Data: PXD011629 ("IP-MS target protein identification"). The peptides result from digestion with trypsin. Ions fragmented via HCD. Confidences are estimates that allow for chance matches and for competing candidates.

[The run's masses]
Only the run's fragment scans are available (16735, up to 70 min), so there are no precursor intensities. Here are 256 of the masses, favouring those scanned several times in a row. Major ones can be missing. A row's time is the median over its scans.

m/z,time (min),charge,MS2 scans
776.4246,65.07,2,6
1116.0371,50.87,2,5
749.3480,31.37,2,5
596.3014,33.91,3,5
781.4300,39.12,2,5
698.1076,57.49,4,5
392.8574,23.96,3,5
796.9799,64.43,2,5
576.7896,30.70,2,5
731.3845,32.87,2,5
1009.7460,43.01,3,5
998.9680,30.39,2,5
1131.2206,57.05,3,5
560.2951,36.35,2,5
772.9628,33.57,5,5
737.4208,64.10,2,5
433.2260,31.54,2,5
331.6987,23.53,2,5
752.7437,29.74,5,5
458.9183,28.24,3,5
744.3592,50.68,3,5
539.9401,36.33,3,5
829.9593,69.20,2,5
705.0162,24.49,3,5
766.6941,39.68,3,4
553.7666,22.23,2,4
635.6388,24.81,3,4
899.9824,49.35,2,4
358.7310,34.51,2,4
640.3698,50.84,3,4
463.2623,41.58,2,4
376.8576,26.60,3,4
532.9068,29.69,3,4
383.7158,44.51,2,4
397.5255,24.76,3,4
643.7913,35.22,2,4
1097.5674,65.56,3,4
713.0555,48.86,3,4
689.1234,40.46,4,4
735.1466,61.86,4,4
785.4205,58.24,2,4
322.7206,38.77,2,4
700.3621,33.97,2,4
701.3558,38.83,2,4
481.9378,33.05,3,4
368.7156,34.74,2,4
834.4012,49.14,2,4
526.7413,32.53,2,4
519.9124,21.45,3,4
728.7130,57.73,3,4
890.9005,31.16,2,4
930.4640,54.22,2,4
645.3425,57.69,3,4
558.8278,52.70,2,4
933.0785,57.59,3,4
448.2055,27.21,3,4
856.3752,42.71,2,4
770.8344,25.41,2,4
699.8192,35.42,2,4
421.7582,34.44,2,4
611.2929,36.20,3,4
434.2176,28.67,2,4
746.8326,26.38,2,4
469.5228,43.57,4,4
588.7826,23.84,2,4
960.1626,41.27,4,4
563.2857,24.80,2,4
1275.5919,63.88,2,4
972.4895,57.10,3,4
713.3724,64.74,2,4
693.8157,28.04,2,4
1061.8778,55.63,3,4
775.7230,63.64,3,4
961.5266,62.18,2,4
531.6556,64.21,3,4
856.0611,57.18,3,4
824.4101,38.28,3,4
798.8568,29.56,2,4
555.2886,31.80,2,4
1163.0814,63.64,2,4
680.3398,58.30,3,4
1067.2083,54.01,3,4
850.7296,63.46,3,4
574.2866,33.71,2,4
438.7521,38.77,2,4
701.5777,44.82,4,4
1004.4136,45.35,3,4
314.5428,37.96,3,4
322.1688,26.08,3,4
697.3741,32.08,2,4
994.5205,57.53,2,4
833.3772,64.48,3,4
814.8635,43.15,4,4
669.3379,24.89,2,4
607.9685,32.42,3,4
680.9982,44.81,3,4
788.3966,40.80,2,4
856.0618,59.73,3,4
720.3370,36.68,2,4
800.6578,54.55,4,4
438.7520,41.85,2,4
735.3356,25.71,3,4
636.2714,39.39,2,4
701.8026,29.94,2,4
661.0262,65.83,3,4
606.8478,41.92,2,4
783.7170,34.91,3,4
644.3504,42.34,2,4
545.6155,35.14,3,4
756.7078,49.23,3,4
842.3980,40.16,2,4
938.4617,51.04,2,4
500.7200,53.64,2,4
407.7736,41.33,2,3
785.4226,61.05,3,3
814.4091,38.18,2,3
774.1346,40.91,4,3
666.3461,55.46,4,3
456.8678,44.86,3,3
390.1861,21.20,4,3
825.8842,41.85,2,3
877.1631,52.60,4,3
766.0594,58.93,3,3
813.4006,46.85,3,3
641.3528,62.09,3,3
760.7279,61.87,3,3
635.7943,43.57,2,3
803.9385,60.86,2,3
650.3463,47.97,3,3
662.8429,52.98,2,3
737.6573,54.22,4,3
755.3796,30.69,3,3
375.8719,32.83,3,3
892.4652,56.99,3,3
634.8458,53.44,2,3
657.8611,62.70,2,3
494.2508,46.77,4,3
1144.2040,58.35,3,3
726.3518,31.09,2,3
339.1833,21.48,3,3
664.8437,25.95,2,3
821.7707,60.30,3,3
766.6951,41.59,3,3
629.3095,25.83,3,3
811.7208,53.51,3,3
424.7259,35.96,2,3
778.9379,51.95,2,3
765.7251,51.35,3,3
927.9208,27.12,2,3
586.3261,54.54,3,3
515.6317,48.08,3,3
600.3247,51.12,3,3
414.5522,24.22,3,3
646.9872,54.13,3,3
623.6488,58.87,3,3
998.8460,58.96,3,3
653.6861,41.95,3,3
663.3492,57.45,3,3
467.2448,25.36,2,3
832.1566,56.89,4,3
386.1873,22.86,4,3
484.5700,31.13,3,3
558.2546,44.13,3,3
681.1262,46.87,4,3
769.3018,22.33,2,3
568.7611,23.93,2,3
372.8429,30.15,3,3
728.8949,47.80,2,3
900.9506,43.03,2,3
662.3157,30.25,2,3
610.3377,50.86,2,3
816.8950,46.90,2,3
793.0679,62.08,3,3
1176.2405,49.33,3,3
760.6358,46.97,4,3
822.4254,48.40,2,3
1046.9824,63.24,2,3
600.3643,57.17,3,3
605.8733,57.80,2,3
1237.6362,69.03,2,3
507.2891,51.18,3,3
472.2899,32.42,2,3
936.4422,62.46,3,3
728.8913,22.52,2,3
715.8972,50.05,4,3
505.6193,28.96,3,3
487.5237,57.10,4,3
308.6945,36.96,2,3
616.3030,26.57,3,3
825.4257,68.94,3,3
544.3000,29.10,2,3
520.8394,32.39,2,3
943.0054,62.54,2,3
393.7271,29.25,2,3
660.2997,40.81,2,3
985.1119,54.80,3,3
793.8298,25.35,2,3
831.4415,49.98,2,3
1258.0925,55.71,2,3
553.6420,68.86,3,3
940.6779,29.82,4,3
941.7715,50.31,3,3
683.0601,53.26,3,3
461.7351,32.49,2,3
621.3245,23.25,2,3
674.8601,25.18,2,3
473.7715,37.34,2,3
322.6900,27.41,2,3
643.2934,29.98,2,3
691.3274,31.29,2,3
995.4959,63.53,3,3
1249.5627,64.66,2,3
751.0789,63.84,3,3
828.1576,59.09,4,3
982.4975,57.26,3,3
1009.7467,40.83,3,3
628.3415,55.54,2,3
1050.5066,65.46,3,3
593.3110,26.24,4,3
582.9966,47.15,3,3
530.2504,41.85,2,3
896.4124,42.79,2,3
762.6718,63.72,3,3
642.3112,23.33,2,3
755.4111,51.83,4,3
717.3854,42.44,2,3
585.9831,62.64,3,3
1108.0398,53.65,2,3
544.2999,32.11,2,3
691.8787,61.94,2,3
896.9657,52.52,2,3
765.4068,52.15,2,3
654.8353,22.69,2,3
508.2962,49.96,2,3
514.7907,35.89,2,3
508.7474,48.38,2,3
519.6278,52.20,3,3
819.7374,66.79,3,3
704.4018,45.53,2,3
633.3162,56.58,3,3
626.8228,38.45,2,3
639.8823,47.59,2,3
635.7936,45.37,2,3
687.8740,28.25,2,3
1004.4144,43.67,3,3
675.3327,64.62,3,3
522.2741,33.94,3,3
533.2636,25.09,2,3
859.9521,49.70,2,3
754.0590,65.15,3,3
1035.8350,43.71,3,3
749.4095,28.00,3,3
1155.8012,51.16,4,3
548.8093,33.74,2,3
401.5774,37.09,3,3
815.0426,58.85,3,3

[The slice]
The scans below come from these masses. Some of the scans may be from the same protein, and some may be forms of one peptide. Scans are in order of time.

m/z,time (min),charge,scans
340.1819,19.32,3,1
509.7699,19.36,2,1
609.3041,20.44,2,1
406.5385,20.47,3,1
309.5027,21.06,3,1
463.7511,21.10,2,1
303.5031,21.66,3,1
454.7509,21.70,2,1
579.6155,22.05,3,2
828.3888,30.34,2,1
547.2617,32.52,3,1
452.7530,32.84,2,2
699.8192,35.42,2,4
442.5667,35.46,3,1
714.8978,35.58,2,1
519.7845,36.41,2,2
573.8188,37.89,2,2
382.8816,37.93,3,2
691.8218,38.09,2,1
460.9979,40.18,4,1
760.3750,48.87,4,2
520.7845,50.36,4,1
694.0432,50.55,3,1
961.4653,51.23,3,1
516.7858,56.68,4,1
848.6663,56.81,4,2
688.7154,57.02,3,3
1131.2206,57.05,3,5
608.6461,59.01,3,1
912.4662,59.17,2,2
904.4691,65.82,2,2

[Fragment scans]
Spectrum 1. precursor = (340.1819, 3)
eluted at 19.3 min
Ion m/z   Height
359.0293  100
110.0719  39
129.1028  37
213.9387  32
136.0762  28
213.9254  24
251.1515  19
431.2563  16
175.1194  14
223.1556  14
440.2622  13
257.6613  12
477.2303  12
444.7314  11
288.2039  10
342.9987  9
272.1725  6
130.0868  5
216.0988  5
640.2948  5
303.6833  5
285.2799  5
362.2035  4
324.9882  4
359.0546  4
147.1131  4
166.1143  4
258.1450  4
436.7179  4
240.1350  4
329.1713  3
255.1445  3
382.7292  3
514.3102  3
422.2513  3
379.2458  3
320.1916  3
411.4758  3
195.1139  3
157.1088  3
Assignment: HLKYDSQK
Reliability: 0.99
Assigned peaks: 110.0719 (immonium H); 129.1028 (y(1)-H2O); 130.0868 (y(1)-NH3); 136.0762 (immonium Y); 147.1131 (y(1)); 223.1556 (a(2)); 251.1515 (b(2)); 258.1450 (y(2)-NH3); 329.1713 (b(5)^2+); 362.2035 (y(3)); 379.2458 (b(3)); 436.7179 (b(7)^2+); 477.2303 (y(4)); 640.2948 (y(5))

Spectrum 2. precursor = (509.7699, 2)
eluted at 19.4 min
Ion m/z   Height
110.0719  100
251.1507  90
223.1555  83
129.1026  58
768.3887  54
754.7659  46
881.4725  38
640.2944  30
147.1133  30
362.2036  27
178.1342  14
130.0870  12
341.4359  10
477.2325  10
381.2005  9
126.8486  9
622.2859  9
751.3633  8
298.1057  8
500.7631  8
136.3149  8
Same neutral mass as scan 1, at another charge and at about the same time. The peaks in common include that scan's b(2), y(1), y(3), y(4) and y(5).
Assignment: HLKYDSQK
Reliability: 0.99
Assigned peaks: 110.0719 (immonium H); 129.1026 (y(1)-H2O); 130.0870 (y(1)-NH3); 147.1133 (y(1)); 223.1555 (a(2)); 251.1507 (b(2)); 362.2036 (y(3)); 477.2325 (y(4)); 500.7631 (parent-H2O^2+); 622.2859 (y(5)-H2O); 640.2944 (y(5)); 751.3633 (y(6)-NH3); 768.3887 (y(6)); 881.4725 (y(7))

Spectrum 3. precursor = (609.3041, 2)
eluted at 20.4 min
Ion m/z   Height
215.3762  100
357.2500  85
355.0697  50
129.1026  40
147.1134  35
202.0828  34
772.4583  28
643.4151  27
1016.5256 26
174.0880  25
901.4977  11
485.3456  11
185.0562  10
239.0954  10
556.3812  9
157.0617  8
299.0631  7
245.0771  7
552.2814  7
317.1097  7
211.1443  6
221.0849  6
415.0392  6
Assignment: NSDEESAKPLK
Reliability: 0.99
Assigned peaks: 129.1026 (y(1)-H2O); 147.1134 (y(1)); 174.0880 (a(2)); 185.0562 (b(2)-NH3); 202.0828 (b(2)); 211.1443 (internal PL); 245.0771 (internal DE); 317.1097 (b(3)); 357.2500 (y(3)); 485.3456 (y(4)); 552.2814 (y(10)^2+); 556.3812 (y(5)); 643.4151 (y(6)); 772.4583 (y(7)); 901.4977 (y(8)); 1016.5256 (y(9))

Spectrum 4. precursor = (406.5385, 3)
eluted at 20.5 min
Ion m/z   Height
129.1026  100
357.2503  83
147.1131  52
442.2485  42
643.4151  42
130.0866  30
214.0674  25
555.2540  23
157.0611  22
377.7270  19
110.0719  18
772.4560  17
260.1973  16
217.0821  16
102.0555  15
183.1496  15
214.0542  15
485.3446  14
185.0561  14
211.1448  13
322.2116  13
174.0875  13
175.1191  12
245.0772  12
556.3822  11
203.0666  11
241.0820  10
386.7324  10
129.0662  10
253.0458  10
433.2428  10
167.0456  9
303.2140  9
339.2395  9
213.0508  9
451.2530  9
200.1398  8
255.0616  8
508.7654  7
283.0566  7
Same neutral mass as scan 3, in a different charge state and at about the same time. Recurring here: that scan's y(1), y(3), y(4), y(5), y(6) and y(7).
Assignment: NSDEESAKPLK
Reliability: 0.99
Assigned peaks: 102.0555 (immonium E); 129.1026 (y(1)-H2O); 130.0866 (y(1)-NH3); 147.1131 (y(1)); 174.0875 (a(2)); 183.1496 (internal PL-CO); 185.0561 (b(2)-NH3); 200.1398 (internal AK); 203.0666 (internal SD); 211.1448 (internal PL); 217.0821 (internal ES); 245.0772 (internal DE); 260.1973 (y(2)); 322.2116 (y(6)^2+); 339.2395 (y(3)-H2O); 357.2503 (y(3)); 377.7270 (y(7)-H2O^2+); 386.7324 (y(7)^2+); 442.2485 (y(8)-H2O^2+); 451.2530 (y(8)^2+); 485.3446 (y(4)); 508.7654 (y(9)^2+); 556.3822 (y(5)); 643.4151 (y(6)); 772.4560 (y(7))

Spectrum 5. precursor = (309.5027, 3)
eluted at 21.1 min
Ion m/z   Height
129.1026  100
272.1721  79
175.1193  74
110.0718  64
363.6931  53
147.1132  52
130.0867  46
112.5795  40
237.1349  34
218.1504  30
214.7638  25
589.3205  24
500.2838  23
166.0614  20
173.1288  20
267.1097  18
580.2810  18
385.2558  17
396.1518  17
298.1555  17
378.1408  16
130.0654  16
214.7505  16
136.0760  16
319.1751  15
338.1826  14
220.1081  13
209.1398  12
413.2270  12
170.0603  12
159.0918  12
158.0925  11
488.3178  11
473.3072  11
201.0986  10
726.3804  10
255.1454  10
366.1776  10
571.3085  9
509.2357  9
Assignment: TVHEELAK
Reliability: 0.99
Assigned peaks: 110.0718 (immonium H); 129.1026 (y(1)-H2O); 130.0867 (y(1)-NH3); 147.1132 (y(1)); 173.1288 (a(2)); 218.1504 (y(2)); 338.1826 (b(3)); 363.6931 (y(6)^2+); 366.1776 (internal VHE); 378.1408 (internal HEE-H2O); 396.1518 (internal HEE); 413.2270 (y(7)^2+); 509.2357 (internal HEEL); 571.3085 (y(5)-H2O); 589.3205 (y(5)); 726.3804 (y(6))

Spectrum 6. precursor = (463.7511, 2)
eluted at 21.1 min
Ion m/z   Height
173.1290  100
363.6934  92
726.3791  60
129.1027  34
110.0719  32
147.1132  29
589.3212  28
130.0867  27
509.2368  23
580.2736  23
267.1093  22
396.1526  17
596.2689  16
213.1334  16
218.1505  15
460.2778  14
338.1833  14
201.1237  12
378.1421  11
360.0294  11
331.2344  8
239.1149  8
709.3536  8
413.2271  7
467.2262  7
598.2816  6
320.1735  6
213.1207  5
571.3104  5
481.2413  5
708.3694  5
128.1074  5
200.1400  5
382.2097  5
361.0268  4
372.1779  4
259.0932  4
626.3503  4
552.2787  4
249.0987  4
The same neutral mass as scan 5, at another charge and at about the same time. The peaks in common include that scan's b(3), y(1), y(2), y(5), y(6), y(6)^2+ and y(7)^2+.
Assignment: TVHEELAK
Reliability: 0.99
Assigned peaks: 110.0719 (immonium H); 129.1027 (y(1)-H2O); 130.0867 (y(1)-NH3); 147.1132 (y(1)); 173.1290 (a(2)); 200.1400 (y(2)-H2O); 201.1237 (b(2)); 218.1505 (y(2)); 239.1149 (internal HE-CO); 249.0987 (internal HE-H2O); 259.0932 (internal EE); 267.1093 (internal HE); 320.1735 (b(3)-H2O); 331.2344 (y(3)); 338.1833 (b(3)); 363.6934 (y(6)^2+); 372.1779 (internal EEL); 378.1421 (internal HEE-H2O); 396.1526 (internal HEE); 413.2271 (y(7)^2+); 460.2778 (y(4)); 467.2262 (b(4)); 509.2368 (internal HEEL); 571.3104 (y(5)-H2O); 589.3212 (y(5)); 596.2689 (b(5)); 708.3694 (y(6)-H2O); 709.3536 (b(6)); 726.3791 (y(6))

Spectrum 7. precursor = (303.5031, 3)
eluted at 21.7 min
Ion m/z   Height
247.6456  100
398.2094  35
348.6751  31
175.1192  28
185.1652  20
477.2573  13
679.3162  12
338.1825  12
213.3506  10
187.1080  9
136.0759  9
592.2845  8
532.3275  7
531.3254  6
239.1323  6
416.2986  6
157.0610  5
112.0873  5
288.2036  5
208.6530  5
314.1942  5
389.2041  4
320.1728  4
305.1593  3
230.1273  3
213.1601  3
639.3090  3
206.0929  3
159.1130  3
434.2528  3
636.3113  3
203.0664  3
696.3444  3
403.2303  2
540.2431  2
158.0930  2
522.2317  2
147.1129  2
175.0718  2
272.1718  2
Assignment: LVSDYRR
Reliability: 0.99
Assigned peaks: 112.0873 (immonium R-NH3); 136.0759 (immonium Y); 158.0930 (y(1)-NH3); 159.1130 (internal VS-CO); 175.0718 (internal SD-CO); 175.1192 (y(1)); 185.1652 (a(2)); 187.1080 (internal VS); 203.0664 (internal SD); 213.1601 (b(2)); 239.1323 (y(3)-NH3^2+); 247.6456 (y(3)^2+); 305.1593 (y(4)^2+); 314.1942 (y(2)-NH3); 320.1728 (internal YR); 348.6751 (y(5)^2+); 389.2041 (y(6)-H2O^2+); 398.2094 (y(6)^2+); 477.2573 (y(3)-NH3); 522.2317 (internal SDYR); 592.2845 (y(4)-NH3); 679.3162 (y(5)-NH3); 696.3444 (y(5))

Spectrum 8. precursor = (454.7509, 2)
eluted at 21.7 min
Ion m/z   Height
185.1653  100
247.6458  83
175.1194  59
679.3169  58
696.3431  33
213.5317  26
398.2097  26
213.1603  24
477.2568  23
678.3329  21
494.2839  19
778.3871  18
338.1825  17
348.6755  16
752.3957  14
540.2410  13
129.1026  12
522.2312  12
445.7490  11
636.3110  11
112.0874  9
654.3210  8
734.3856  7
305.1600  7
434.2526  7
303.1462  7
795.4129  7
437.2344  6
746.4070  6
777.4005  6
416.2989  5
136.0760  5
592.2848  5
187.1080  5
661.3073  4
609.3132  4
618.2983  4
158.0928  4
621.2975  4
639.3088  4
Same neutral mass as scan 7, in a different charge state and at about the same time. The peaks in common include scan 7's b(2), y(1), y(4)^2+, y(5), y(5)^2+ and y(6)^2+.
Assignment: LVSDYRR
Reliability: 0.99
Assigned peaks: 112.0874 (immonium R-NH3); 136.0760 (immonium Y); 158.0928 (y(1)-NH3); 175.1194 (y(1)); 185.1653 (a(2)); 187.1080 (internal VS); 213.1603 (b(2)); 305.1600 (y(4)^2+); 348.6755 (y(5)^2+); 398.2097 (y(6)^2+); 445.7490 (parent-H2O^2+); 477.2568 (y(3)-NH3); 494.2839 (y(3)); 522.2312 (internal SDYR); 592.2848 (y(4)-NH3); 609.3132 (y(4)); 678.3329 (y(5)-H2O); 679.3169 (y(5)-NH3); 696.3431 (y(5)); 734.3856 (b(6)); 777.4005 (y(6)-H2O); 778.3871 (y(6)-NH3); 795.4129 (y(6))

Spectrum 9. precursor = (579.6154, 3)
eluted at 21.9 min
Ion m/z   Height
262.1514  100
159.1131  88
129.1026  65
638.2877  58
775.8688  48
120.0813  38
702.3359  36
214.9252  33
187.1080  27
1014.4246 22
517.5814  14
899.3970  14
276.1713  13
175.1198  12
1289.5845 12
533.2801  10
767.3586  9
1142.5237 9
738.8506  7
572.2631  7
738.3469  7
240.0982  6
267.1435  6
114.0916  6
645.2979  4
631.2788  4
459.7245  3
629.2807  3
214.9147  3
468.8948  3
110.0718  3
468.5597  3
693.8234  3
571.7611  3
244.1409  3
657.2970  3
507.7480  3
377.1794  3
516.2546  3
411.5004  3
Assignment: SVFKDNQGNVDRDSR
Reliability: 0.99
Assigned peaks: 120.0813 (immonium F); 159.1131 (a(2)); 175.1198 (y(1)); 187.1080 (b(2)); 244.1409 (y(2)-H2O); 262.1514 (y(2)); 267.1435 (y(4)^2+); 276.1713 (internal FK); 377.1794 (y(3)); 459.7245 (y(8)^2+); 468.5597 (y(12)^3+); 468.8948 (y(12)^3+ isotope); 516.2546 (y(4)-NH3); 517.5814 (y(13)^3+); 533.2801 (y(4)); 572.2631 (y(10)-NH3^2+); 629.2807 (y(11)-H2O^2+); 631.2788 (y(5)-NH3); 638.2877 (y(11)^2+); 693.8234 (y(12)-NH3^2+); 702.3359 (y(12)^2+); 738.3469 (b(13)^2+); 738.8506 (b(13)^2+ isotope); 767.3586 (y(13)-NH3^2+); 775.8688 (y(13)^2+); 1142.5237 (y(10)-H2O)

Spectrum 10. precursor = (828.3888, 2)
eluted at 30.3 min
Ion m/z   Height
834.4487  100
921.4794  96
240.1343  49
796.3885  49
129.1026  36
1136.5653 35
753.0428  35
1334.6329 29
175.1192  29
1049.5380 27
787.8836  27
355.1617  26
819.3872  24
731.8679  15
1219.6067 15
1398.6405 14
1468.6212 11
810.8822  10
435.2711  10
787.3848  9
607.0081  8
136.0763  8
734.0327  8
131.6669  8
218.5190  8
Assignment: EKDM(+15.99)SQSPTSNFIR
Reliability: 0.99
Assigned peaks: 175.1192 (y(1)); 240.1343 (b(2)-H2O); 355.1617 (b(3)-H2O); 435.2711 (y(3)); 796.3885 (parent-CH4SO^2+); 819.3872 (parent-H2O^2+); 834.4487 (y(7)); 921.4794 (y(8)); 1049.5380 (y(9)); 1136.5653 (y(10)); 1219.6067 (y(11)-CH4SO); 1334.6329 (y(12)-CH4SO); 1398.6405 (y(12))

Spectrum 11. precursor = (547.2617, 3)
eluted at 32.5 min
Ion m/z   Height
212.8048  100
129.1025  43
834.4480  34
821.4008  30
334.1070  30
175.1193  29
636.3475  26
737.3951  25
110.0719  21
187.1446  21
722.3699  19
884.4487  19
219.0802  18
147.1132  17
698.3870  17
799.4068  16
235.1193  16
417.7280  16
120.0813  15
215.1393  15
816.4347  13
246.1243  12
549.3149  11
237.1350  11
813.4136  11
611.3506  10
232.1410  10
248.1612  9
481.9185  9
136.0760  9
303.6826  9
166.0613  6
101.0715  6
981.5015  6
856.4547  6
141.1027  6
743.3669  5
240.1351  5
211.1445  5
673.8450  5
Assignment: EKDMSQSPTSNFIR
Reliability: 0.90
Assigned peaks: 101.0715 (immonium Q); 120.0813 (immonium F); 175.1193 (y(1)); 240.1351 (b(2)-H2O); 334.1070 (internal DMS); 417.7280 (y(7)^2+); 549.3149 (y(4)); 636.3475 (y(5)); 737.3951 (y(6)); 816.4347 (y(7)-H2O); 834.4480 (y(7))

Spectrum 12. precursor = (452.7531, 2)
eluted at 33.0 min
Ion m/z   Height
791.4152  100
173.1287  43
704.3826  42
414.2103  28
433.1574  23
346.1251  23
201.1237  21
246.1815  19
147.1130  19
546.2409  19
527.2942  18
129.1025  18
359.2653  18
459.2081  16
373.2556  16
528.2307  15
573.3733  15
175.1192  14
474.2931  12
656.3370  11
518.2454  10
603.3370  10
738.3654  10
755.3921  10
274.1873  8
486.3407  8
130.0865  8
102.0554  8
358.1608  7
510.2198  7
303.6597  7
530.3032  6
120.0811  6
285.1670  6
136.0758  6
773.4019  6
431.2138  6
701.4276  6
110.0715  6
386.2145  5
Assignment: ISTEDLVK
Reliability: 0.99
Assigned peaks: 102.0554 (immonium E); 129.1025 (y(1)-H2O); 130.0865 (y(1)-NH3); 147.1130 (y(1)); 173.1287 (a(2)); 201.1237 (b(2)); 246.1815 (y(2)); 346.1251 (internal TED); 358.1608 (internal EDL); 359.2653 (y(3)); 431.2138 (b(4)); 433.1574 (internal STED); 459.2081 (internal TEDL); 474.2931 (y(4)); 518.2454 (a(5)); 528.2307 (b(5)-H2O); 546.2409 (b(5)); 603.3370 (y(5)); 704.3826 (y(6)); 773.4019 (y(7)-H2O); 791.4152 (y(7))

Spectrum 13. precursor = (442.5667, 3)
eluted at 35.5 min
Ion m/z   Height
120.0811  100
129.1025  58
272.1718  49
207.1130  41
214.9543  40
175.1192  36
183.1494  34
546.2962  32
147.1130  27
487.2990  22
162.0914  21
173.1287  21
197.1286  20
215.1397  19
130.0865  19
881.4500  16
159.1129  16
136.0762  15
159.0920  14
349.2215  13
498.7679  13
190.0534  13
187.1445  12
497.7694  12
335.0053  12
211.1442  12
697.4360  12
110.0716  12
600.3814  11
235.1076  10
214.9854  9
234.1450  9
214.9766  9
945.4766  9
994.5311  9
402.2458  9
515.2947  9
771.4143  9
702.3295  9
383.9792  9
Assignment: FSPLFRQESSK
Reliability: 0.99
Assigned peaks: 120.0811 (immonium F); 129.1025 (y(1)-H2O); 130.0865 (y(1)-NH3); 147.1130 (y(1)); 207.1130 (a(2)); 234.1450 (y(2)); 235.1076 (b(2)); 497.7694 (y(8)^2+); 546.2962 (y(9)^2+); 771.4143 (internal PLFRQE); 881.4500 (y(7)); 994.5311 (y(8))

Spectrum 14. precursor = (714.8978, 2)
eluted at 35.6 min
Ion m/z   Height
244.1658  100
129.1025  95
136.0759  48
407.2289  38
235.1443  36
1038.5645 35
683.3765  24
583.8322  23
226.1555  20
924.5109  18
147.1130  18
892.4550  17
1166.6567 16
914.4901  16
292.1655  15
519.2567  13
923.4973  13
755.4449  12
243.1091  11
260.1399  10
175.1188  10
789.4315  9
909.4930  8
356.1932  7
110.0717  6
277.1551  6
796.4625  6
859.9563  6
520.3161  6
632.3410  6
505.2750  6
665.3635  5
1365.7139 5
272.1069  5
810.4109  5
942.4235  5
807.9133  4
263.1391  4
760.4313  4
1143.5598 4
Assignment: VYKNQIYIYPK
Reliability: 0.99
Assigned peaks: 129.1025 (y(1)-H2O); 136.0759 (immonium Y); 147.1130 (y(1)); 226.1555 (y(2)-H2O); 235.1443 (a(2)); 243.1091 (internal NQ); 244.1658 (y(2)); 263.1391 (b(2)); 277.1551 (internal IY); 292.1655 (internal YK); 356.1932 (internal NQI); 407.2289 (y(3)); 505.2750 (b(4)); 519.2567 (internal NQIY); 520.3161 (y(4)); 583.8322 (y(9)^2+); 665.3635 (y(10)^2+); 683.3765 (y(5)); 796.4625 (y(6)); 892.4550 (b(7)-NH3); 924.5109 (y(7)); 1038.5645 (y(8)); 1166.6567 (y(9))

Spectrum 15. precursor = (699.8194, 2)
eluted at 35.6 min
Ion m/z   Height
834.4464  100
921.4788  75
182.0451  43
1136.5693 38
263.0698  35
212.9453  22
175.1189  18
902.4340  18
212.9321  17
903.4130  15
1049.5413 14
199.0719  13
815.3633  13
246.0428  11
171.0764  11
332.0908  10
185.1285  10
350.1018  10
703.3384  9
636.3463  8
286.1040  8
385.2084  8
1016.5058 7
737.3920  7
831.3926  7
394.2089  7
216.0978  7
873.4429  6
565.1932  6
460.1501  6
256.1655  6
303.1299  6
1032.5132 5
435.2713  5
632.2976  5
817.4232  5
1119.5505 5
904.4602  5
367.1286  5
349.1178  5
Relative to scan 10, the neutral mass is about 257.14 Da lighter. Recurring here: that scan's y(1), y(3), y(7), y(8), y(9) and y(10).
Assignment: DM(+15.99)SQSPTSNFIR
Reliability: 0.99
Assigned peaks: 175.1189 (y(1)); 199.0719 (b(2)-CH4SO); 216.0978 (internal SQ); 263.0698 (b(2)); 286.1040 (b(3)-CH4SO); 303.1299 (internal SQS); 332.0908 (b(3)-H2O); 350.1018 (b(3)); 435.2713 (y(3)); 460.1501 (b(4)-H2O); 565.1932 (b(5)); 636.3463 (y(5)); 737.3920 (y(6)); 817.4232 (y(7)-NH3); 834.4464 (y(7)); 904.4602 (y(8)-NH3); 921.4788 (y(8)); 1032.5132 (y(9)-NH3); 1049.5413 (y(9)); 1119.5505 (y(10)-NH3); 1136.5693 (y(10))

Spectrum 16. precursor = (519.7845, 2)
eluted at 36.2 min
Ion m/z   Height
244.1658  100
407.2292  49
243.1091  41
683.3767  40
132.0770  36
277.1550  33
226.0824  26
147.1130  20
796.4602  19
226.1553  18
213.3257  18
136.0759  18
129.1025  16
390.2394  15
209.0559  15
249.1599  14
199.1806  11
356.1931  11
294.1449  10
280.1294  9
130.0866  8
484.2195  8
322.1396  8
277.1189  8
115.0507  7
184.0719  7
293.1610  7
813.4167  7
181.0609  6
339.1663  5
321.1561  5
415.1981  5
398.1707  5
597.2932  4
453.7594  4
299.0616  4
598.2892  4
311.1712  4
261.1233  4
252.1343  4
Against scan 14, this peptide measures about 390.23 Da lighter. The peaks in common include scan 14's y(1), y(2), y(3), y(5) and y(6).
Assignment: NQIYIYPK
Reliability: 0.99
Assigned peaks: 129.1025 (y(1)-H2O); 130.0866 (y(1)-NH3); 136.0759 (immonium Y); 147.1130 (y(1)); 226.0824 (b(2)-NH3); 226.1553 (y(2)-H2O); 243.1091 (b(2)); 244.1658 (y(2)); 249.1599 (internal IY-CO); 261.1233 (internal YP); 277.1550 (internal IY); 339.1663 (b(3)-NH3); 356.1931 (b(3)); 390.2394 (internal IYI); 407.2292 (y(3)); 683.3767 (y(5)); 796.4602 (y(6))

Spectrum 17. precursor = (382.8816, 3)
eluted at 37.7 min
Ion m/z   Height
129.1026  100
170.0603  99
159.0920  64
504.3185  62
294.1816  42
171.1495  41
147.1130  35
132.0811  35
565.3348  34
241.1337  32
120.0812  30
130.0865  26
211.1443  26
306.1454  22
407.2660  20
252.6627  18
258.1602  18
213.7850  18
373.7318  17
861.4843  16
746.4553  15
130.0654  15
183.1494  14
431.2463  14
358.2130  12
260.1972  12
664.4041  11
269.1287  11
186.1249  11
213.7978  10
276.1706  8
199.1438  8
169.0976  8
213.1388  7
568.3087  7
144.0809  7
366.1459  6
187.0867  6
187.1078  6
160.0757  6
Assignment: WVDGGKPLFK
Reliability: 0.99
Assigned peaks: 120.0812 (immonium F); 129.1026 (y(1)-H2O); 130.0865 (y(1)-NH3); 147.1130 (y(1)); 159.0920 (immonium W); 252.6627 (y(4)^2+); 258.1602 (a(2)); 276.1706 (y(2)-H2O); 294.1816 (y(2)); 358.2130 (internal PLF); 373.7318 (y(7)^2+); 407.2660 (y(3)); 431.2463 (y(8)^2+); 504.3185 (y(4)); 746.4553 (y(7)); 861.4843 (y(8))

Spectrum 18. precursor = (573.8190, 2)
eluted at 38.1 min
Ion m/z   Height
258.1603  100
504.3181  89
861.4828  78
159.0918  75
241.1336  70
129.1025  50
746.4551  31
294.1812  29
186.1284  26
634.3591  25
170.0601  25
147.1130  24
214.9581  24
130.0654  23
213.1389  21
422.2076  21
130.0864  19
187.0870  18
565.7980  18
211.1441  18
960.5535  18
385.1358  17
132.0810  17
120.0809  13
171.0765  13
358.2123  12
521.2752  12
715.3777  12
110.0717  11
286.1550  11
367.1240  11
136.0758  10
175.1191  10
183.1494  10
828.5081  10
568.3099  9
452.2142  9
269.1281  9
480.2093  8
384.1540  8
Same neutral mass as scan 17, in a different charge state and at about the same time. The peaks in common include that scan's y(1), y(2), y(4), y(7) and y(8).
Assignment: WVDGGKPLFK
Reliability: 0.99
Assigned peaks: 120.0809 (immonium F); 129.1025 (y(1)-H2O); 130.0864 (y(1)-NH3); 147.1130 (y(1)); 159.0918 (immonium W); 183.1494 (internal PL-CO); 211.1441 (internal PL); 258.1603 (a(2)); 286.1550 (b(2)); 294.1812 (y(2)); 358.2123 (internal PLF); 504.3181 (y(4)); 746.4551 (y(7)); 861.4828 (y(8)); 960.5535 (y(9))

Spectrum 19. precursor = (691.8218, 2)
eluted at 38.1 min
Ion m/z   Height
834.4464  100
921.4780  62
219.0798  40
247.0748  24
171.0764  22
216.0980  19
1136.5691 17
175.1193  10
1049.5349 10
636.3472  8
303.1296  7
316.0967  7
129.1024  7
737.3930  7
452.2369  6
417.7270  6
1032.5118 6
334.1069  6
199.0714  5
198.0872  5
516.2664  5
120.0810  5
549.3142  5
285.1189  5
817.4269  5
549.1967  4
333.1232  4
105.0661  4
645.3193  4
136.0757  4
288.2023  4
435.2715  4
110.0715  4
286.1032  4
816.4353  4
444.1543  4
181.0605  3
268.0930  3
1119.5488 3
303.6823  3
Compared with scan 15, this peptide measures about 16.00 Da lighter. Recurring here: scan 15's y(1), y(3), y(5), y(6), y(7), y(8), y(9) and y(10). Shifted by that mass: scan 15's b(2) to 247.0748, b(3) to 334.1069, b(5) to 549.1967.
Assignment: DMSQSPTSNFIR
Reliability: 0.99
Assigned peaks: 120.0810 (immonium F); 175.1193 (y(1)); 198.0872 (internal SQ-H2O); 216.0980 (internal SQ); 219.0798 (a(2)); 247.0748 (b(2)); 285.1189 (internal SQS-H2O); 288.2023 (y(2)); 303.1296 (internal SQS); 316.0967 (b(3)-H2O); 334.1069 (b(3)); 417.7270 (y(7)^2+); 435.2715 (y(3)); 444.1543 (b(4)-H2O); 452.2369 (y(8)-H2O^2+); 516.2664 (y(9)-H2O^2+); 549.1967 (b(5)); 549.3142 (y(4)); 636.3472 (y(5)); 737.3930 (y(6)); 816.4353 (y(7)-H2O); 817.4269 (y(7)-NH3); 834.4464 (y(7)); 921.4780 (y(8)); 1032.5118 (y(9)-NH3); 1049.5349 (y(9)); 1119.5488 (y(10)-NH3); 1136.5691 (y(10))

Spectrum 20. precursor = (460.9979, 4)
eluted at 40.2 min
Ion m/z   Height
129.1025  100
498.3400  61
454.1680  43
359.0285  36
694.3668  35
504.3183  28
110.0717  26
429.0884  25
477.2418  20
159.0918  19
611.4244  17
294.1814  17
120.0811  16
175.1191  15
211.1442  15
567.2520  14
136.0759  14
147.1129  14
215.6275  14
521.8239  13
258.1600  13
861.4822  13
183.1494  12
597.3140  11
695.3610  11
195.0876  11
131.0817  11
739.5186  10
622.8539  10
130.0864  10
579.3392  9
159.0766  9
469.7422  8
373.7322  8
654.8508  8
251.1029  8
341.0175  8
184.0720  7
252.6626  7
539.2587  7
Relative to scan 18, the neutral mass is about 694.34 Da heavier. Shared peaks include scan 18's y(1), y(2), y(4) and y(8).
Assignment: HGGSDIKWVDGGKPLFK
Reliability: 0.99
Assigned peaks: 110.0717 (immonium H); 120.0811 (immonium F); 129.1025 (y(1)-H2O); 130.0864 (y(1)-NH3); 147.1129 (y(1)); 159.0918 (immonium W); 195.0876 (b(2)); 252.6626 (y(4)^2+); 294.1814 (y(2)); 373.7322 (y(7)^2+); 454.1680 (b(5)); 504.3183 (y(4)); 539.2587 (b(10)-H2O^2+); 567.2520 (b(6)); 861.4822 (y(8))

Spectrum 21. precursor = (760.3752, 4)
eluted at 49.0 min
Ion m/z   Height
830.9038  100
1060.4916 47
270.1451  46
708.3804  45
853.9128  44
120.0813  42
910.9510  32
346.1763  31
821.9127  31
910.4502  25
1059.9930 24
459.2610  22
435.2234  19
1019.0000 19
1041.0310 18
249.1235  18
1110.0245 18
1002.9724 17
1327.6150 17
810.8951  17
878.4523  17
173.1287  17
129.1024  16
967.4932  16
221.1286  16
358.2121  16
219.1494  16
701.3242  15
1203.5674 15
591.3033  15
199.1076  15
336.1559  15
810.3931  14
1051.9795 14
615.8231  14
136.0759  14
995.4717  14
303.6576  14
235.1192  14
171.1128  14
Assignment: VSTFVVSTVNTQDPHVNAFFQEC(+57.02)QKR
Reliability: 0.90
Assigned peaks: 120.0813 (immonium F); 270.1451 (b(3)-H2O); 336.1559 (internal STF); 435.2234 (b(4)); 591.3033 (y(4)); 830.9038 (y(13)^2+); 995.4717 (y(7)); 1002.9724 (y(16)^2+); 1059.9930 (y(17)^2+); 1060.4916 (y(17)^2+ isotope); 1203.5674 (y(20)^2+); 1327.6150 (y(10))

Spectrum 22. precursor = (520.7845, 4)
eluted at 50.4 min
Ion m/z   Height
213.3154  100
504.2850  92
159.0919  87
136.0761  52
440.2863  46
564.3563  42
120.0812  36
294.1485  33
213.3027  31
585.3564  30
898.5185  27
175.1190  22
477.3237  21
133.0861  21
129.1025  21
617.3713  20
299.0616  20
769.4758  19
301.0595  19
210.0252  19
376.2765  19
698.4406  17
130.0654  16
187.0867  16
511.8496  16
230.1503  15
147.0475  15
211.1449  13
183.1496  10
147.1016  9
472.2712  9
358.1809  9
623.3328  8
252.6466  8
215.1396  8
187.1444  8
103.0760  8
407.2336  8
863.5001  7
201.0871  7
Assignment: KKEALETSVGYAWLPLM(+15.99)K
Reliability: 0.90
Assigned peaks: 129.1025 (b(2)^2+); 136.0761 (immonium Y); 159.0919 (immonium W); 230.1503 (y(2)-CH4SO); 252.6466 (y(4)^2+); 294.1485 (y(2)); 358.1809 (internal PLM(+15.99)); 407.2336 (y(3)); 440.2863 (y(4)-CH4SO); 504.2850 (y(4)); 617.3713 (y(5))

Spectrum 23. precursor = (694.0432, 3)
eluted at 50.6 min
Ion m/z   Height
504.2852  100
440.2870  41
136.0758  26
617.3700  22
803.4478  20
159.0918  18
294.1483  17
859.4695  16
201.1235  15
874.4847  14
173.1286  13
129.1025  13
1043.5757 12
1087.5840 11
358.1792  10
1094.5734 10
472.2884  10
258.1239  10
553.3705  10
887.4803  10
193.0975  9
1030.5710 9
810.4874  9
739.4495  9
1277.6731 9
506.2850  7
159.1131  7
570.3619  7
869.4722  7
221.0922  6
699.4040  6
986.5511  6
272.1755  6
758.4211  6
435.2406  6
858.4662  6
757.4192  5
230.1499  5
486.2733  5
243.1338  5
The same neutral mass as scan 22, at another charge and at about the same time. The peaks in common include that scan's b(2)^2+, y(2), y(4) and y(5).
Assignment: KKEALETSVGYAWLPLM(+15.99)K
Reliability: 0.99
Assigned peaks: 129.1025 (b(2)^2+); 136.0758 (immonium Y); 159.0918 (immonium W); 193.0975 (internal GY-CO); 221.0922 (internal GY); 230.1499 (y(2)-CH4SO); 243.1338 (internal LE); 258.1239 (internal AW); 294.1483 (y(2)); 358.1792 (internal PLM(+15.99)); 435.2406 (b(8)-H2O^2+); 440.2870 (y(4)-CH4SO); 486.2733 (y(4)-H2O); 504.2852 (y(4)); 553.3705 (y(5)-CH4SO); 570.3619 (b(5)); 617.3700 (y(5)); 699.4040 (b(6)); 739.4495 (y(6)-CH4SO); 803.4478 (y(6)); 810.4874 (y(7)-CH4SO); 869.4722 (b(8)-H2O); 874.4847 (y(7)); 887.4803 (b(8)); 986.5511 (b(9)); 1030.5710 (y(9)-CH4SO); 1043.5757 (b(10)); 1094.5734 (y(9)); 1277.6731 (b(12))

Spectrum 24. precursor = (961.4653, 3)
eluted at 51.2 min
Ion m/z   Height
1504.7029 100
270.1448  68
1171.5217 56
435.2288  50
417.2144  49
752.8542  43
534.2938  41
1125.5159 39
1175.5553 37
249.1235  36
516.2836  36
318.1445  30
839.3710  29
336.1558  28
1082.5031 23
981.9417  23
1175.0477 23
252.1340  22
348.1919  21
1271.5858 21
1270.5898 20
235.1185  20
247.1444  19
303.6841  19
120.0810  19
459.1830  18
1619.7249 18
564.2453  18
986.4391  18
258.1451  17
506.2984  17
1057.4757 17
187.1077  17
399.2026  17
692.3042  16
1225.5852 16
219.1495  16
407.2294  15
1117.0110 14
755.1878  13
Relative to scan 21, the neutral mass is about 156.10 Da lighter. The peaks in common include scan 21's b(4). Shifted by that mass, divided by the ion's charge: that scan's y(7) to 839.3710 (y(6) here), y(10) to 1171.5217 (y(9) here), y(13)^2+ to 752.8542 (y(12)^2+ here), y(17)^2+ to 981.9417 (y(16)^2+ here), y(20)^2+ to 1125.5159 (y(19)^2+ here).
Assignment: VSTFVVSTVNTQDPHVNAFFQEC(+57.02)QK
Reliability: 0.99
Assigned peaks: 120.0810 (immonium F); 187.1077 (b(2)); 219.1495 (internal FV-CO); 235.1185 (internal PH); 247.1444 (internal FV); 249.1235 (internal TF); 258.1451 (y(2)-NH3); 270.1448 (b(3)-H2O); 318.1445 (internal STF-H2O); 336.1558 (internal STF); 348.1919 (internal TFV); 407.2294 (a(4)); 417.2144 (b(4)-H2O); 435.2288 (b(4)); 459.1830 (internal NTQD); 506.2984 (a(5)); 516.2836 (b(5)-H2O); 534.2938 (b(5)); 564.2453 (y(4)); 692.3042 (y(5)); 752.8542 (y(12)^2+); 839.3710 (y(6)); 981.9417 (y(16)^2+); 986.4391 (y(7)); 1057.4757 (y(8)); 1117.0110 (y(19)-NH3^2+); 1125.5159 (y(19)^2+); 1171.5217 (y(9)); 1175.0477 (y(20)^2+); 1175.5553 (y(20)^2+ isotope); 1270.5898 (y(10)); 1271.5858 (y(10) isotope); 1504.7029 (y(12)); 1619.7249 (y(13))

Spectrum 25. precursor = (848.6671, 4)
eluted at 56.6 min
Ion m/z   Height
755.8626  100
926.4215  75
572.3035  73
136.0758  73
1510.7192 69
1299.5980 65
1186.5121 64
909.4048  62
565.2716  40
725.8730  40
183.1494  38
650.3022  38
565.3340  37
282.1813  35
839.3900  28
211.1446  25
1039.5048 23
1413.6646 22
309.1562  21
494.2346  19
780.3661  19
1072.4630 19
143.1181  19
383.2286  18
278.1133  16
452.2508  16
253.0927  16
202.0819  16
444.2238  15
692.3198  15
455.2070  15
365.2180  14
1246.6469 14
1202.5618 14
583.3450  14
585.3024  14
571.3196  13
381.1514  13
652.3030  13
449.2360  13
Assignment: HDQIASQEYNIPIATSLPPNYLSFQDSASGK
Reliability: 0.99
Assigned peaks: 136.0758 (immonium Y); 183.1494 (internal IP-CO); 211.1446 (internal IP); 253.0927 (b(2)); 278.1133 (internal YN); 282.1813 (internal PIA); 309.1562 (internal PPN); 381.1514 (b(3)); 383.2286 (internal PIAT); 449.2360 (y(5)); 455.2070 (b(8)^2+); 494.2346 (b(4)); 565.2716 (b(5)); 583.3450 (internal PIATSL); 585.3024 (internal PPNYL); 650.3022 (b(11)^2+); 652.3030 (b(6)); 692.3198 (y(7)); 755.8626 (y(14)^2+); 780.3661 (b(7)); 839.3900 (y(8)); 909.4048 (b(8)); 926.4215 (y(9)); 1039.5048 (y(10)); 1072.4630 (b(9)); 1186.5121 (b(10)); 1202.5618 (y(11)); 1299.5980 (b(11)); 1413.6646 (y(13)); 1510.7192 (y(14))

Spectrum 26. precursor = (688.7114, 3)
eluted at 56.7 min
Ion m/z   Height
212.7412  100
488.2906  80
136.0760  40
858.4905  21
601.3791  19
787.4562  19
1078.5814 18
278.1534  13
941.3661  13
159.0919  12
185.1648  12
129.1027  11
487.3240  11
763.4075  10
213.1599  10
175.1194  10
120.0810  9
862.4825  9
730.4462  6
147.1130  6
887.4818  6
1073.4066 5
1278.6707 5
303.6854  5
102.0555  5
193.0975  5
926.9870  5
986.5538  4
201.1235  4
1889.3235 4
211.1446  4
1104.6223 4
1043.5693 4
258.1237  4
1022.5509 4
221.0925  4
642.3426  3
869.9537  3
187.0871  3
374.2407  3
Against scan 23, this peptide measures about 16.00 Da lighter. Recurring here: scan 23's b(2)^2+, b(8), b(9) and b(10). Moved by the same mass: that scan's y(2) to 278.1534, y(4) to 488.2906, y(5) to 601.3791, y(6) to 787.4562, y(7) to 858.4905.
Assignment: KKEALETSVGYAWLPLMK
Reliability: 0.99
Assigned peaks: 102.0555 (immonium E); 129.1027 (b(2)^2+); 136.0760 (immonium Y); 147.1130 (y(1)); 159.0919 (immonium W); 193.0975 (internal GY-CO); 211.1446 (internal LP); 221.0925 (internal GY); 258.1237 (internal AW); 278.1534 (y(2)); 488.2906 (y(4)); 601.3791 (y(5)); 787.4562 (y(6)); 858.4905 (y(7)); 887.4818 (b(8)); 986.5538 (b(9)); 1043.5693 (b(10)); 1078.5814 (y(9))

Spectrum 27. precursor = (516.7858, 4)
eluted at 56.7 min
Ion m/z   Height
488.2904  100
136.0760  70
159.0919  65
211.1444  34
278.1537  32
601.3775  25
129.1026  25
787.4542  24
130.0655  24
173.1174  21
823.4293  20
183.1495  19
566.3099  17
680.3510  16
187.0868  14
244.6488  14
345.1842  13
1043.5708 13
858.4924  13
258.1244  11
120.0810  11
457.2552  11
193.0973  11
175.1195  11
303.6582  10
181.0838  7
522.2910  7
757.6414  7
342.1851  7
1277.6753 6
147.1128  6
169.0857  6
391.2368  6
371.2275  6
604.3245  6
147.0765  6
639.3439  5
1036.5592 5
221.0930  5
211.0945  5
Same neutral mass as scan 26, in a different charge state and at about the same time. Recurring here: scan 26's b(2)^2+, b(10), y(1), y(2), y(4), y(5), y(6) and y(7).
Assignment: KKEALETSVGYAWLPLMK
Reliability: 0.99
Assigned peaks: 129.1026 (b(2)^2+); 136.0760 (immonium Y); 147.1128 (y(1)); 159.0919 (immonium W); 183.1495 (internal LP-CO); 193.0973 (internal GY-CO); 211.1444 (internal LP); 221.0930 (internal GY); 244.6488 (y(4)^2+); 258.1244 (internal AW); 278.1537 (y(2)); 342.1851 (internal PLM); 391.2368 (y(3)); 488.2904 (y(4)); 522.2910 (b(10)^2+); 601.3775 (y(5)); 639.3439 (b(12)^2+); 787.4542 (y(6)); 858.4924 (y(7)); 1043.5708 (b(10)); 1277.6753 (b(12))

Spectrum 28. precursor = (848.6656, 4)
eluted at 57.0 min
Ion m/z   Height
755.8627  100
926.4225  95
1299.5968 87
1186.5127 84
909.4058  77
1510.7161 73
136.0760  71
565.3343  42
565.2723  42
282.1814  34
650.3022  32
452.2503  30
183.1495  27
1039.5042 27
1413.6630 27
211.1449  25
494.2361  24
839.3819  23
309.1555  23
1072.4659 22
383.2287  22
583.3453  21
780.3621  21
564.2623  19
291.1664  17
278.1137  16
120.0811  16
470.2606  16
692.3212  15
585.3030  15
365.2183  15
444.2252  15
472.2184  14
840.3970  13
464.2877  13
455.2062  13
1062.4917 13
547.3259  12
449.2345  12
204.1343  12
Same precursor as scan 25 and at about the same time. Shared peaks include scan 25's y(5), y(7), y(8), y(9), y(10), y(13), y(14) and y(14)^2+.
Assignment: HDQIASQEYNIPIATSLPPNYLSFQDSASGK
Reliability: 0.99
Assigned peaks: 120.0811 (immonium F); 136.0760 (immonium Y); 183.1495 (internal IP-CO); 204.1343 (y(2)); 211.1449 (internal IP); 278.1137 (internal YN); 282.1814 (internal PIA); 291.1664 (y(3)); 309.1555 (internal PPN); 383.2287 (internal PIAT); 449.2345 (y(5)); 455.2062 (b(8)^2+); 470.2606 (internal PIATS); 472.2184 (internal PPNY); 494.2361 (b(4)); 564.2623 (y(6)); 565.2723 (b(5)); 583.3453 (internal PIATSL); 585.3030 (internal PPNYL); 650.3022 (b(11)^2+); 692.3212 (y(7)); 755.8627 (y(14)^2+); 780.3621 (b(7)); 839.3819 (y(8)); 909.4058 (b(8)); 926.4225 (y(9)); 1039.5042 (y(10)); 1072.4659 (b(9)); 1186.5127 (b(10)); 1299.5968 (b(11)); 1413.6630 (y(13)); 1510.7161 (y(14))

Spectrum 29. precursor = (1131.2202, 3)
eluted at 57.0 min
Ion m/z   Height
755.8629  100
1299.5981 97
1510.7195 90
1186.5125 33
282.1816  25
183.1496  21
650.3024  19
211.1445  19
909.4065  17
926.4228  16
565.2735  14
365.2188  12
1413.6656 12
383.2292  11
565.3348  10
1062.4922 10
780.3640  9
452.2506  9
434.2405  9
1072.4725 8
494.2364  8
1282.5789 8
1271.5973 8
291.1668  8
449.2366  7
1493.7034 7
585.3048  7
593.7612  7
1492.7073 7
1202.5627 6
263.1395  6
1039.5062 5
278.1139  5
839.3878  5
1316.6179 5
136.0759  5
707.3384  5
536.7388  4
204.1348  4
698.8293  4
The same neutral mass as scan 25, in a different charge state and at about the same time. Shared peaks include scan 25's y(5), y(8), y(9), y(10), y(11), y(13), y(14) and y(14)^2+.
Assignment: HDQIASQEYNIPIATSLPPNYLSFQDSASGK
Reliability: 0.99
Assigned peaks: 136.0759 (immonium Y); 183.1496 (internal IP-CO); 204.1348 (y(2)); 211.1445 (internal IP); 278.1139 (internal YN); 282.1816 (internal PIA); 291.1668 (y(3)); 383.2292 (internal PIAT); 449.2366 (y(5)); 494.2364 (b(4)); 536.7388 (b(9)^2+); 565.2735 (b(5)); 585.3048 (internal PPNYL); 593.7612 (b(10)^2+); 650.3024 (b(11)^2+); 698.8293 (b(12)^2+); 707.3384 (y(13)^2+); 755.8629 (y(14)^2+); 780.3640 (b(7)); 839.3878 (y(8)); 909.4065 (b(8)); 926.4228 (y(9)); 1039.5062 (y(10)); 1072.4725 (b(9)); 1186.5125 (b(10)); 1202.5627 (y(11)); 1271.5973 (a(11)); 1282.5789 (b(11)-NH3); 1299.5981 (b(11)); 1316.6179 (y(12)); 1413.6656 (y(13)); 1492.7073 (b(13)-NH3); 1493.7034 (y(14)-NH3); 1510.7195 (y(14))

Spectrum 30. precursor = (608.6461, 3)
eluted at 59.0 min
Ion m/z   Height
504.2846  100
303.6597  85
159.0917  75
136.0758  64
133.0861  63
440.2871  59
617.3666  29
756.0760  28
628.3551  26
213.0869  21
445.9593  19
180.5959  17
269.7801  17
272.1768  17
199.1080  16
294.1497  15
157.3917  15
Relative to scan 23, this peptide measures about 256.19 Da lighter. Recurring here: that scan's y(2), y(4) and y(5).
Assignment: EALETSVGYAWLPLM(+15.99)K
Reliability: 0.60
Assigned peaks: 136.0758 (immonium Y); 159.0917 (immonium W); 294.1497 (y(2)); 440.2871 (y(4)-CH4SO); 504.2846 (y(4)); 617.3666 (y(5))

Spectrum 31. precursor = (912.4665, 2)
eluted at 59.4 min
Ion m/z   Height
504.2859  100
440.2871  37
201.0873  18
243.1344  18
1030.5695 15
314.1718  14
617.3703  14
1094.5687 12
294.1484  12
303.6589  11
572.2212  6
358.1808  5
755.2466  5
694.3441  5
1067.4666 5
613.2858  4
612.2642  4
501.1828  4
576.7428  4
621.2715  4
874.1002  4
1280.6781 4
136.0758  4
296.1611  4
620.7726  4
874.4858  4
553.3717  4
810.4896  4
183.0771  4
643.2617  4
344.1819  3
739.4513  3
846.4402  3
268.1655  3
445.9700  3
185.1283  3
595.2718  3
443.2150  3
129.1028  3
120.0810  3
Against scan 23, the neutral mass is about 256.19 Da lighter. The peaks in common include that scan's y(2), y(4), y(5), y(7) and y(9). Moved by the same mass: scan 23's b(5) to 314.1718 (b(3) here), b(6) to 443.2150 (b(4) here).
Assignment: EALETSVGYAWLPLM(+15.99)K
Reliability: 0.99
Assigned peaks: 129.1028 (y(1)-H2O); 136.0758 (immonium Y); 183.0771 (b(2)-H2O); 185.1283 (internal AL); 201.0873 (b(2)); 243.1344 (internal LE); 294.1484 (y(2)); 296.1611 (b(3)-H2O); 314.1718 (b(3)); 344.1819 (internal LET); 358.1808 (internal PLM(+15.99)); 440.2871 (y(4)-CH4SO); 443.2150 (b(4)); 504.2859 (y(4)); 553.3717 (y(5)-CH4SO); 613.2858 (b(6)-H2O); 617.3703 (y(5)); 739.4513 (y(6)-CH4SO); 810.4896 (y(7)-CH4SO); 874.4858 (y(7)); 1030.5695 (y(9)-CH4SO); 1094.5687 (y(9)); 1280.6781 (y(11))

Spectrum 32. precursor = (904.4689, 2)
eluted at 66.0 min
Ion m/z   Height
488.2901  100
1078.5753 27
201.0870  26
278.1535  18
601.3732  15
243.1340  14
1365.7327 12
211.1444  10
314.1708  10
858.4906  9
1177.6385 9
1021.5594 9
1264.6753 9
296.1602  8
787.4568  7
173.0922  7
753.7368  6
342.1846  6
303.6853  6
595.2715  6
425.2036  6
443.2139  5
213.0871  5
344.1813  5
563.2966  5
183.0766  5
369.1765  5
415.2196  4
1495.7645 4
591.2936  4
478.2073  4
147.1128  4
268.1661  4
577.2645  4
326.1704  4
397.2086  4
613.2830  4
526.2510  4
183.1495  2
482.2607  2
Compared with scan 31, the neutral mass is about 16.00 Da lighter. Shared peaks include that scan's b(2), b(3) and b(4). Shifted by that mass: scan 31's y(2) to 278.1535, y(4) to 488.2901, y(5) to 601.3732, y(7) to 858.4906, y(9) to 1078.5753.
Assignment: EALETSVGYAWLPLMK
Reliability: 0.99
Assigned peaks: 147.1128 (y(1)); 173.0922 (a(2)); 183.0766 (b(2)-H2O); 183.1495 (internal LP-CO); 201.0870 (b(2)); 211.1444 (internal LP); 243.1340 (internal LE); 278.1535 (y(2)); 296.1602 (b(3)-H2O); 314.1708 (b(3)); 326.1704 (internal LET-H2O); 342.1846 (internal PLM); 344.1813 (internal LET); 415.2196 (a(4)); 425.2036 (b(4)-H2O); 443.2139 (b(4)); 478.2073 (internal GYAW); 488.2901 (y(4)); 526.2510 (b(5)-H2O); 601.3732 (y(5)); 613.2830 (b(6)-H2O); 787.4568 (y(6)); 858.4906 (y(7)); 1021.5594 (y(8)); 1078.5753 (y(9)); 1177.6385 (y(10)); 1264.6753 (y(11)); 1365.7327 (y(12))

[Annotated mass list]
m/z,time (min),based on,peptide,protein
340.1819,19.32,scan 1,HLKYDSQK,DOCK10
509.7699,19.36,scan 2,HLKYDSQK,DOCK10
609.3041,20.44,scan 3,NSDEESAKPLK,DOCK10
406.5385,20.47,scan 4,NSDEESAKPLK,DOCK10
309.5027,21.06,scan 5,TVHEELAK,DOCK10
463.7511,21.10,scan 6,TVHEELAK,DOCK10
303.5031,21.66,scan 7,LVSDYRR,DOCK10
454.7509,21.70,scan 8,LVSDYRR,DOCK10
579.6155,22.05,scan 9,SVFKDNQGNVDRDSR,DOCK10
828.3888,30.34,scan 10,EKDM(+15.99)SQSPTSNFIR,DOCK10
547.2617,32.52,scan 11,EKDMSQSPTSNFIR,DOCK10
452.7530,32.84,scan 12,ISTEDLVK,DOCK10
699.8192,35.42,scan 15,DM(+15.99)SQSPTSNFIR,DOCK10
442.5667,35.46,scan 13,FSPLFRQESSK,DOCK10
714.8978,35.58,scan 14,VYKNQIYIYPK,DOCK10
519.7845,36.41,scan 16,NQIYIYPK,DOCK10
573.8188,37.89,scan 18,WVDGGKPLFK,DOCK10
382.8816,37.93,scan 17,WVDGGKPLFK,DOCK10
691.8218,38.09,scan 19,DMSQSPTSNFIR,DOCK10
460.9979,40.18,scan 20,HGGSDIKWVDGGKPLFK,DOCK10
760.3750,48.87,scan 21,VSTFVVSTVNTQDPHVNAFFQEC(+57.02)QKR,DOCK10
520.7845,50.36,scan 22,KKEALETSVGYAWLPLM(+15.99)K,DOCK10
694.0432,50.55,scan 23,KKEALETSVGYAWLPLM(+15.99)K,DOCK10
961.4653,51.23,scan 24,VSTFVVSTVNTQDPHVNAFFQEC(+57.02)QK,DOCK10
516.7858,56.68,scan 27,KKEALETSVGYAWLPLMK,DOCK10
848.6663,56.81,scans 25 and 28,HDQIASQEYNIPIATSLPPNYLSFQDSASGK,DOCK10
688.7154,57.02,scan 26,KKEALETSVGYAWLPLMK,DOCK10
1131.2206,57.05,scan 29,HDQIASQEYNIPIATSLPPNYLSFQDSASGK,DOCK10
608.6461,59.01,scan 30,EALETSVGYAWLPLM(+15.99)K (uncertain),"DOCK10, if the peptide is right"
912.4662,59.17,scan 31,EALETSVGYAWLPLM(+15.99)K,DOCK10
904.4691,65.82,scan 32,EALETSVGYAWLPLMK,DOCK10

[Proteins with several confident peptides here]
- Scans 1, 2, 3, 4, 5, 6, 7, 8, 9, 10, 11, 12, 13, 14, 15, 16, 17, 18, 19, 20, 21, 22, 23, 24, 25, 26, 27, 28, 29, 31 and 32: 18 peptides of Dedicator of cytokinesis protein 10 (DOCK10, Q96BY6, Homo sapiens). These scans cover residues 563-603, 670-688, 704-714, 779-884 and 962-969 of its 2186 residues. Scan 30 may belong here too.